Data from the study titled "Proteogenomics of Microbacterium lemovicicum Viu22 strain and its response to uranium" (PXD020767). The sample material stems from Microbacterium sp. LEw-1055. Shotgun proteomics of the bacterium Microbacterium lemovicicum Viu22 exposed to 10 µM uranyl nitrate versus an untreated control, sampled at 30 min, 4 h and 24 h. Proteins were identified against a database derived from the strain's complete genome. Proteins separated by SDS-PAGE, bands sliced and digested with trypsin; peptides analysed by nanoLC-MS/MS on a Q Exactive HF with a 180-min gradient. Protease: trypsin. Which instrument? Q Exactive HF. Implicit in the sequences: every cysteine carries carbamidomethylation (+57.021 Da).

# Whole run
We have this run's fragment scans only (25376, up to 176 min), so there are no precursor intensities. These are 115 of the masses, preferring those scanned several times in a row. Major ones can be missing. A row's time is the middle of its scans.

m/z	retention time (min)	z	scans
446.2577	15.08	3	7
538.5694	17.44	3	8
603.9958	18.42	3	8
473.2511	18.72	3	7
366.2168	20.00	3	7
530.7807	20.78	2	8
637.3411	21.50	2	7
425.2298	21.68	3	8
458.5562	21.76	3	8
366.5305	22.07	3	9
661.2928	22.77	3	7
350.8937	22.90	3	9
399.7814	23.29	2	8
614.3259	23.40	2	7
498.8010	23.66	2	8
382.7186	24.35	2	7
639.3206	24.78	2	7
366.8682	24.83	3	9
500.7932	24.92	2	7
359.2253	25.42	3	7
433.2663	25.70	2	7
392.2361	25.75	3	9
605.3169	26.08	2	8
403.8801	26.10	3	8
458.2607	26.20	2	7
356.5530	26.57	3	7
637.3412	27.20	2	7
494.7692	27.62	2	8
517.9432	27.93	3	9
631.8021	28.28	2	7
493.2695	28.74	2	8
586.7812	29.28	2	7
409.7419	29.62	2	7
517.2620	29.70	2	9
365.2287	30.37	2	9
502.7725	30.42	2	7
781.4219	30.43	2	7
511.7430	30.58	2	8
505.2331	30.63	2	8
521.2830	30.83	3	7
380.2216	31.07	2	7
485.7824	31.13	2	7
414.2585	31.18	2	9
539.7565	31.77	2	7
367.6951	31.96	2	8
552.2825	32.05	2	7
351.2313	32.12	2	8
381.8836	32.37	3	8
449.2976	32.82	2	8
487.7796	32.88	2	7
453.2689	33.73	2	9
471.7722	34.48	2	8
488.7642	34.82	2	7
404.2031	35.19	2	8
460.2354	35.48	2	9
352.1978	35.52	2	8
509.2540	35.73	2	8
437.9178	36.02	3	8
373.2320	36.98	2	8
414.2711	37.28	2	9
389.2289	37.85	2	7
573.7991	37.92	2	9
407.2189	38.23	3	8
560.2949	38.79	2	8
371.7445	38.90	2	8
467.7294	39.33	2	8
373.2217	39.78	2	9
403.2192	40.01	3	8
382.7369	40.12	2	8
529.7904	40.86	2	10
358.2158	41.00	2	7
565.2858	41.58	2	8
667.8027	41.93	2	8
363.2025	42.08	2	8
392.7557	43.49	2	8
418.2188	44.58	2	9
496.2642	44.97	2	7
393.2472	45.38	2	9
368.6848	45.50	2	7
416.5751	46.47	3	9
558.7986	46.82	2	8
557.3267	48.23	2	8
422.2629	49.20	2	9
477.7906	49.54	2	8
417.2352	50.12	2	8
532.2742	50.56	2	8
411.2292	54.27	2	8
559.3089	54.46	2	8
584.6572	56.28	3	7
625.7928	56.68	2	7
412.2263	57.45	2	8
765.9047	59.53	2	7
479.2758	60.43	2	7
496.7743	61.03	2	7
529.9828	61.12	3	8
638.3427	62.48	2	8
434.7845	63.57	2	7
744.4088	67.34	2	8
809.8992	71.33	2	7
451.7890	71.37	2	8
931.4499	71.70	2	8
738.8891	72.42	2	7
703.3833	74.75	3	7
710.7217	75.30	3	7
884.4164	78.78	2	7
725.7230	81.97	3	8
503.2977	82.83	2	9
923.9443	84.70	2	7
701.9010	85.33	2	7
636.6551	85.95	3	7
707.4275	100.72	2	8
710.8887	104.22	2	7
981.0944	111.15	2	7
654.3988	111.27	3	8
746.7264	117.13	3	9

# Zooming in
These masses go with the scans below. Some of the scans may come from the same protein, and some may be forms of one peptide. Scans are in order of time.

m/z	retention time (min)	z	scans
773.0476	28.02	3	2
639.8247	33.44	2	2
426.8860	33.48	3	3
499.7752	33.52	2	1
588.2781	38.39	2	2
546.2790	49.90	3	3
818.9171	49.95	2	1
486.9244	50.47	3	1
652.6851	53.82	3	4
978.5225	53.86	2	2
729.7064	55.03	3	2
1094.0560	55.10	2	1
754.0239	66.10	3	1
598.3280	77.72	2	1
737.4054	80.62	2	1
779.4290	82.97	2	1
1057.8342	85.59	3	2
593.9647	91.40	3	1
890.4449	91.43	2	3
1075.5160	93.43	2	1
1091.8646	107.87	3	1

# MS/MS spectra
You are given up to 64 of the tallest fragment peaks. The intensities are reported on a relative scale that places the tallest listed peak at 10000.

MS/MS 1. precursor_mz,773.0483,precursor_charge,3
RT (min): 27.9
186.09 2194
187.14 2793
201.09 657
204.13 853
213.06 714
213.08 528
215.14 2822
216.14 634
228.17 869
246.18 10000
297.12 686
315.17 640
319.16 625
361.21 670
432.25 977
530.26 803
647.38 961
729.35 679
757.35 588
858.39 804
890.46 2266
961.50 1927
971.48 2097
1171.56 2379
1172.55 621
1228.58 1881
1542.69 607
Labelled peaks: y2 +VK 246.18, y3 +D 361.21, y4 +A 432.25, y6 +SK 647.38, y8 +DQ 890.46, y9 +A 961.50, b2 +LT 215.14, b6 729.35, b8 +LE 971.48, b10 +AE 1171.56, b11 +G 1228.58, b14 +QAD 1542.69, y2-H2O 228.17, a2 187.14, internal-GQ 186.09, internal-EA 201.09, internal-SK 216.14, internal-KAD 315.17
Possible peptides:
- LTDNERLEAEGQADQSKADVK, near certain

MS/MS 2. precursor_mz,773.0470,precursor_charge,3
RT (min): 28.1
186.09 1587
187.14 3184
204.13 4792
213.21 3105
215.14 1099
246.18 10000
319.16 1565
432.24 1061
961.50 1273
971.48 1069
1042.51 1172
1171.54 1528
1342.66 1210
Same precursor as scan 1 and at about the same time. The peaks in common include scan 1's b2, b8, b10, y2, y4 and y9.
Labelled peaks: y2 +VK 246.18, y4 +AD 432.24, y9 961.50, b2 +LT 215.14, b8 971.48, b9 +A 1042.51, b10 +E 1171.54, a2 187.14, internal-GQ 186.09
Possible peptides:
- LTDNERLEAEGQADQSKADVK, very likely

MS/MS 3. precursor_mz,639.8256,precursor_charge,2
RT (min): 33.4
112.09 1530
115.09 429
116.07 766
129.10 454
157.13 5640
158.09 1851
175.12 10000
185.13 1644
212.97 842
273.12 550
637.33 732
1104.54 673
Labelled peaks: y1 +R 175.12, y5 637.33, b2 +AL 185.13, b10 1104.54, y1-NH3 158.09, y2-NH3 273.12, a2 157.13, imm. R-NH3 112.09
Possible peptides:
- ALADRDYALDR, very likely

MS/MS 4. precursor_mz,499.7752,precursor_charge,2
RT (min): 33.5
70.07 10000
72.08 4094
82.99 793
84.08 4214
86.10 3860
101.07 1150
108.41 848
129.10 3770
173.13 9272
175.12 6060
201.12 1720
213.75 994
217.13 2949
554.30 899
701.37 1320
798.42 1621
Labelled peaks: y1 +R 175.12, y4 +EHI 554.30, y5 +F 701.37, y6 +P 798.42, b2 +TV 201.12, a2 173.13, imm. P 70.07, imm. V 72.08, imm. L/I 86.10
Possible peptides:
- TVPFEHIR, near certain

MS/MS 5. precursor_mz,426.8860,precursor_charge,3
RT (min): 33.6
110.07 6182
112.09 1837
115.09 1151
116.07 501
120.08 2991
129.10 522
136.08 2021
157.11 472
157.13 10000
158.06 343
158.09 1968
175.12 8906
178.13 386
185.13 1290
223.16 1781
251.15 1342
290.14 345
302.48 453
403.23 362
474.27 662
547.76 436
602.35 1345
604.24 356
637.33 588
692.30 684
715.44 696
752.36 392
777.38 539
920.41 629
The same neutral mass as scan 3, in a different charge state and at about the same time. Shared peaks include that scan's b2, y1 and y5.
Labelled peaks: y1 +R 175.12, y2 +D 290.14, y3 +L 403.23, y4 +A 474.27, y5 +Y 637.33, y6 +D 752.36, y9 2+ +ADR 547.76, b2 +AL 185.13, y1-H2O 157.11, y1-NH3 158.09, a2 157.13, imm. R-NH3 112.09, imm. Y 136.08
Possible peptides:
- ALADRDYALDR, near certain

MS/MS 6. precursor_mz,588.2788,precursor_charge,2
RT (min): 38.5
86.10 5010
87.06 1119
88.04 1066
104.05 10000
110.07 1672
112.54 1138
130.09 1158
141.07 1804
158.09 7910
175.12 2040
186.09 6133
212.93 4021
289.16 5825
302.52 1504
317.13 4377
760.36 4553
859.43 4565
Labelled peaks: y1 +R 175.12, y2 +N 289.16, y6 760.36, y7 +V 859.43, b2 +NA 186.09, b3 +M 317.13, a1 87.06, a2 158.09, imm. L/I 86.10, imm. D 88.04, imm. M 104.05
Possible peptides:
- NAMVNELDNR, near certain

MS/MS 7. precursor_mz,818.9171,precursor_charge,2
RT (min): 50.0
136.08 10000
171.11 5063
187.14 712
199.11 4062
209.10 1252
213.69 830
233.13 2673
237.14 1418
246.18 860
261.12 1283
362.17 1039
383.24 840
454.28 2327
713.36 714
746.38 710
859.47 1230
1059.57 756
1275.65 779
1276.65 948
Labelled peaks: y2 +VK 246.18, y3 +H 383.24, y4 +A 454.28, y6 +YE 746.38, y7 +I 859.47, y9 +TV 1059.57, y11 +SE 1275.65, b2 +TP 199.11, b3 +Y 362.17, a2 171.11, internal-AH 209.10, internal-PY-CO 233.13, internal-HV 237.14, internal-PY 261.12, imm. Y 136.08, y11 isotope 1276.65
Possible peptides:
- TPYSETVIYEAHVK, near certain

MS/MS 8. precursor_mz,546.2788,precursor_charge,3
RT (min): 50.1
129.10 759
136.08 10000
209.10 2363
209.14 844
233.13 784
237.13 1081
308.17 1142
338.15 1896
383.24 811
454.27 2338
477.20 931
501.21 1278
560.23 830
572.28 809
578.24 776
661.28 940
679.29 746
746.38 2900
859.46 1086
The same neutral mass as scan 7, in a different charge state and at about the same time. Recurring here: scan 7's y3, y4, y6 and y7.
Labelled peaks: y3 +HVK 383.24, y4 +A 454.27, y6 +YE 746.38, y7 +I 859.46, b5 578.24, b6 +T 679.29, y1-H2O 129.10, b5-H2O 560.23, b6-H2O 661.28, internal-AH 209.10, internal-HV-CO 209.14, internal-HV 237.13, internal-AHV 308.17, internal-PYSE 477.20, imm. Y 136.08
Possible peptides:
- TPYSETVIYEAHVK, very likely

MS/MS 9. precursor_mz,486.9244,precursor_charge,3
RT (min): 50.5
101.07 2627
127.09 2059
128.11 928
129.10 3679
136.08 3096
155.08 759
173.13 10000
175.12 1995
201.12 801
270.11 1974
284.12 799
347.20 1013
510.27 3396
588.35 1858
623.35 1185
Labelled peaks: y1 +R 175.12, y3 +AT 347.20, y4 +Y 510.27, y5 +L 623.35, imm. Y 136.08
Possible peptides:
- SFKDASTVLYATR, very likely

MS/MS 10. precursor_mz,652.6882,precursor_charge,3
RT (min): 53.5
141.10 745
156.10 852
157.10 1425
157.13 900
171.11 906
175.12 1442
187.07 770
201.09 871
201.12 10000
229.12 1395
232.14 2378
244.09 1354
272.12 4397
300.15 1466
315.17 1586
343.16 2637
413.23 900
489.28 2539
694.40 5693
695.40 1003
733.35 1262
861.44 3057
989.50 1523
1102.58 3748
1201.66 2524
Labelled peaks: y1 +R 175.12, y2 +G 232.14, y4 +KE 489.28, y6 +ED 733.35, y7 +K 861.44, y8 +Q 989.50, y9 +L 1102.58, y10 +V 1201.66, b2 +VG 157.10, b3 +D 272.12, b4 +A 343.16, a4 315.17, internal-AV 171.11, internal-DA 187.07, internal-EA 201.09, internal-VE-CO 201.12, internal-VE 229.12, internal-GDA 244.09, internal-AVE 300.15
Possible peptides:
- VGDAVEALVLQKEDKEGR, near certain

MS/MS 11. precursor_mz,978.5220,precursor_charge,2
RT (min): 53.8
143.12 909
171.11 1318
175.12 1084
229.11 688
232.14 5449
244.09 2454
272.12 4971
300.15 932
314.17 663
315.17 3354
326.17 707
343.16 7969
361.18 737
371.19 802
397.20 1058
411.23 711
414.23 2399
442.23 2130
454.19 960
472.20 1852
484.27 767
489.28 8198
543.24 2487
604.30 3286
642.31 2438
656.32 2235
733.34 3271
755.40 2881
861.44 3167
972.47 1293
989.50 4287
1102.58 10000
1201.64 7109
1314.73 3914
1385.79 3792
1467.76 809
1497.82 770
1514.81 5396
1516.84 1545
The same neutral mass as scan 10, at another charge and at about the same time. Shared peaks include scan 10's y1, y2, y4, y6, y7, y8, y9 and y10.
Labelled peaks: y1 +R 175.12, y2 +G 232.14, y3 +E 361.18, y4 +K 489.28, y5 +D 604.30, y6 +E 733.34, y7 +K 861.44, y8 +Q 989.50, y9 +L 1102.58, y10 +V 1201.64, y11 +L 1314.73, y13 +EA 1514.81, b3 +VGD 272.12, b4 +A 343.16, b5 +V 442.23, b7 +EA 642.31, b8 +L 755.40, b14 1467.76, y8-NH3 972.47, a4 315.17, a5 414.23, internal-AV-CO 143.12, internal-AV 171.11, internal-GDA 244.09, internal-AVE 300.15, internal-EAL 314.17, internal-AVEA 371.19
Possible peptides:
- VGDAVEALVLQKEDKEGR, near certain

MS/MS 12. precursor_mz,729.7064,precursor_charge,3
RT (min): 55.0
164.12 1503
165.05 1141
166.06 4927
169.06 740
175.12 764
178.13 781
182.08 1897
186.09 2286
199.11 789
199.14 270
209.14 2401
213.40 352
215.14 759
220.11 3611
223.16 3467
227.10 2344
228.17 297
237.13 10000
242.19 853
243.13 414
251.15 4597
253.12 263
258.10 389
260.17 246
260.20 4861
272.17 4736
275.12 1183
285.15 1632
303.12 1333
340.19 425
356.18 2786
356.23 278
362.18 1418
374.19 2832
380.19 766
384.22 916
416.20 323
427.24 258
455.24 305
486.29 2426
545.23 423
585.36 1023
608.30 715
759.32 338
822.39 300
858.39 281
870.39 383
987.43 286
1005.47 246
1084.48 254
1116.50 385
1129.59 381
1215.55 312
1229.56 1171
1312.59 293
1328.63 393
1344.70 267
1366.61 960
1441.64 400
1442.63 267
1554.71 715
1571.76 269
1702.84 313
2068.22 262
Labelled peaks: y2 +LK 260.20, y4 +PE 486.29, y5 +V 585.36, y10 1129.59, b2 +VH 237.13, b3 +H 374.19, y2-H2O 242.19, b3-H2O 356.18, a2 209.14, internal-PEL 340.19, internal-HLE-H2O 362.18, internal-HLE 380.19
Possible peptides:
- VHHLELDVDGDRTDVPELK, very likely

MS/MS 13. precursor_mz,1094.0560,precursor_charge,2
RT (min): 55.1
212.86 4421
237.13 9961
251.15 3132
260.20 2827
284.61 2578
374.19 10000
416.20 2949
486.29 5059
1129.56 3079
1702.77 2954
Same neutral mass as scan 12, in a different charge state and at about the same time. The peaks in common include scan 12's b2, b3, y2 and y4.
Labelled peaks: y2 +LK 260.20, y4 +PE 486.29, b2 +VH 237.13, b3 +H 374.19, internal-HL 251.15
Possible peptides:
- VHHLELDVDGDRTDVPELK, toss-up

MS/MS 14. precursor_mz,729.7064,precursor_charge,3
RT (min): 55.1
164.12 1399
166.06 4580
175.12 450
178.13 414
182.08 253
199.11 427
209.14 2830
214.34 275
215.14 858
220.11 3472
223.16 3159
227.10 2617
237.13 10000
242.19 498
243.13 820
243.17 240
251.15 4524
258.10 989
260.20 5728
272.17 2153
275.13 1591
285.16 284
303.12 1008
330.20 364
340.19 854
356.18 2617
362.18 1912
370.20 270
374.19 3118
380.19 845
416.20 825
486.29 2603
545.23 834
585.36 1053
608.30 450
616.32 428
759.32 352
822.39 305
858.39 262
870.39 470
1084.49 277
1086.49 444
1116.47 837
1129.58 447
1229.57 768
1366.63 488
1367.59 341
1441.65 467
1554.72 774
Same precursor as scan 12 and at about the same time. Shared peaks include that scan's b2, b3, y2, y4, y5 and y10.
Labelled peaks: y2 +LK 260.20, y4 +PE 486.29, y5 +V 585.36, y10 1129.58, b2 +VH 237.13, b3 +H 374.19, b5 +LE 616.32, y2-H2O 242.19, b3-H2O 356.18, a2 209.14, internal-PE-CO 199.11, internal-LE-CO 215.14, internal-HL-CO 223.16, internal-PE 227.10, internal-LE 243.13, internal-HL 251.15, internal-HH 275.13, internal-PEL 340.19, internal-HLE-H2O 362.18, internal-HLE 380.19
Possible peptides:
- VHHLELDVDGDRTDVPELK, very likely

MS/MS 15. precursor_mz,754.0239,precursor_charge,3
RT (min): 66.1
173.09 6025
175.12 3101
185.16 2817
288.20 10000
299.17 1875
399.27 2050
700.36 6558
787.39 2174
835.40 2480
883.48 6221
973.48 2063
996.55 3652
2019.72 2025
Labelled peaks: y1 +R 175.12, y2 +L 288.20, y6 700.36, y7 +S 787.39, y9 +DA 973.48, b2 +TA 173.09
Possible peptides:
- TAVSAIGAADEETADASPEADLR, very likely

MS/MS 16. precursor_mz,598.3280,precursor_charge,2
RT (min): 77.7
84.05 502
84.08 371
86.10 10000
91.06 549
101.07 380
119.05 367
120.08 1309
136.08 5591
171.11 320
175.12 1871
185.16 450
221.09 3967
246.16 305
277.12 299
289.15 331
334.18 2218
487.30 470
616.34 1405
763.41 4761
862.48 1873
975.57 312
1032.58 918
Labelled peaks: y1 +R 175.12, y2 +A 246.16, y4 +QI 487.30, y5 +E 616.34, y6 +F 763.41, y7 +V 862.48, y9 +GL 1032.58, b2 +YG 221.09, b3 +L 334.18, internal-GL 171.11, internal-FE 277.12, imm. E-H2O 84.05, imm. L/I 86.10, imm. Q 101.07, imm. F 120.08, imm. Y 136.08
Possible peptides:
- YGLVFEQIAR, near certain

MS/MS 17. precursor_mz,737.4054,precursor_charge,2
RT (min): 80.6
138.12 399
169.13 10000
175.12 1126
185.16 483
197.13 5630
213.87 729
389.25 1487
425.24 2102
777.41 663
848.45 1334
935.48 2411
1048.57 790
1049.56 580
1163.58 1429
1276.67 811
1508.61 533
Labelled peaks: nothing assigned
Possible peptides: unassigned
Part of the spectrum fits: PVLDLSASSVDLTR, charge 2, m/z 736.90; its peaks: y1 175.12, b2 197.13, y3 389.25, b4 425.24, y7 777.41, y8 848.45, y9 935.48, y10 1048.57, y12 1276.67

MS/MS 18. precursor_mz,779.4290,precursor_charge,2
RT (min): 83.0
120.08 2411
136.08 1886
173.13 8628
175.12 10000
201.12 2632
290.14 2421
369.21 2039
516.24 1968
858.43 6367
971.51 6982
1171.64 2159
Labelled peaks: y1 +R 175.12, y2 +D 290.14, y4 +PE 516.24, y8 858.43, y9 +L 971.51, y11 +TV 1171.64, b2 +TV 201.12, b4-H2O 369.21, a2 173.13
Possible peptides:
- TVSVTVLGALTPEDR, near certain

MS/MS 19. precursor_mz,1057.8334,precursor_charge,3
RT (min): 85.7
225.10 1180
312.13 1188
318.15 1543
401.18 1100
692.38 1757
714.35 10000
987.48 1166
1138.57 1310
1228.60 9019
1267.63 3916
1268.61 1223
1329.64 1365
Labelled peaks: y6 714.35, y9 +SSV 987.48, y12 +PSG 1228.60, y13 +T 1329.64, b2 +SH 225.10, b3 +S 312.13, b7 692.38, b12 1267.63, y3-NH3 401.18, internal-PGY 318.15
Possible peptides:
- SHSPVALFDALEPGYEETPSGSSVPAQNER, very likely

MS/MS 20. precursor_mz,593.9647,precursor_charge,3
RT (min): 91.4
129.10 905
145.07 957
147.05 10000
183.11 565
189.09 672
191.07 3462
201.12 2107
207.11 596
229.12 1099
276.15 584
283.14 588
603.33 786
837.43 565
Labelled peaks: y2 +EK 276.15, y5 +VVE 603.33, y7 +SF 837.43, b2 +EV 229.12, y1-H2O 129.10, a2 201.12, internal-PGQ 283.14
Possible peptides:
- EVLGFDPGQSFVVEEK, very likely

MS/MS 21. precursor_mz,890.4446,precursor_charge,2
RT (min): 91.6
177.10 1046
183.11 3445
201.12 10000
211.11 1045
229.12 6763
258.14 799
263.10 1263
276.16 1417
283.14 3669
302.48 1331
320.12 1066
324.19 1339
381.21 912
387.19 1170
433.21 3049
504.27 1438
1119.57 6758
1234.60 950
Labelled peaks: y2 +EK 276.16, y4 +VE 504.27, y10 1119.57, y11 +D 1234.60, b2 +EV 229.12, y2-H2O 258.14, y3-H2O 387.19, b2-H2O 211.11, b3-H2O 324.19, b4-H2O 381.21, a2 201.12, internal-FD 263.10, internal-PGQ 283.14, internal-GFD 320.12, internal-LGFD 433.21
Possible peptides:
- EVLGFDPGQSFVVEEK, very likely

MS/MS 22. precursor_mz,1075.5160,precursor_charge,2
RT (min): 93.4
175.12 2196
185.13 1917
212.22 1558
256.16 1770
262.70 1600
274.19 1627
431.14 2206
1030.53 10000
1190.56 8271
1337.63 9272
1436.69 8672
Labelled peaks: y1 +R 175.12, y2 +V 274.19, y9 1030.53, y10 +C 1190.56, y11 +F 1337.63, y12 +V 1436.69, b2 +LA 185.13, b3 +A 256.16, internal-AEDD 431.14
Possible peptides:
- LAAEDDVVFCPECGSILVR, very likely

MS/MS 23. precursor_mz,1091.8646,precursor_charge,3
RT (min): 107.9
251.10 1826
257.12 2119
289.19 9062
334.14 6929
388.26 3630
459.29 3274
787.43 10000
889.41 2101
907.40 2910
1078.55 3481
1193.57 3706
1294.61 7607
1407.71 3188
Labelled peaks: y3 +AAK 289.19, y4 +V 388.26, y5 +A 459.29, y9 787.43, y11 +YQ 1078.55, y12 +D 1193.57, y13 +T 1294.61, y14 +L 1407.71, b2 +YS 251.10, b8 907.40, b3-H2O 334.14, b8-H2O 889.41, internal-QQ 257.12
Possible peptides:
- YSTIADQQLTQGCGVMLLTDYQGAAEAVAAK, very likely

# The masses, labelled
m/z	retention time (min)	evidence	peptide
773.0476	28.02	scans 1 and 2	LTDNERLEAEGQADQSKADVK
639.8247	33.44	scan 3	ALADRDYALDR
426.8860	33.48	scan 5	ALADRDYALDR
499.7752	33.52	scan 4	TVPFEHIR
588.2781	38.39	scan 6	NAMVNELDNR
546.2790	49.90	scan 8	TPYSETVIYEAHVK
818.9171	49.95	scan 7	TPYSETVIYEAHVK
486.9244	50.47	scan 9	SFKDASTVLYATR
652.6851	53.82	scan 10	VGDAVEALVLQKEDKEGR
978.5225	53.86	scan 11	VGDAVEALVLQKEDKEGR
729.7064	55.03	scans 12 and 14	VHHLELDVDGDRTDVPELK
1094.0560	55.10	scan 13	VHHLELDVDGDRTDVPELK (uncertain)
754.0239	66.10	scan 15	TAVSAIGAADEETADASPEADLR
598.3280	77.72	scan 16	YGLVFEQIAR
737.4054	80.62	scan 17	unknown
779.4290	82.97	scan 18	TVSVTVLGALTPEDR
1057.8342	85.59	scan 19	SHSPVALFDALEPGYEETPSGSSVPAQNER
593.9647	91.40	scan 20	EVLGFDPGQSFVVEEK
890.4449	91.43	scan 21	EVLGFDPGQSFVVEEK
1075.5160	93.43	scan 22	LAAEDDVVFCPECGSILVR
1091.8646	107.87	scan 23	YSTIADQQLTQGCGVMLLTDYQGAAEAVAAK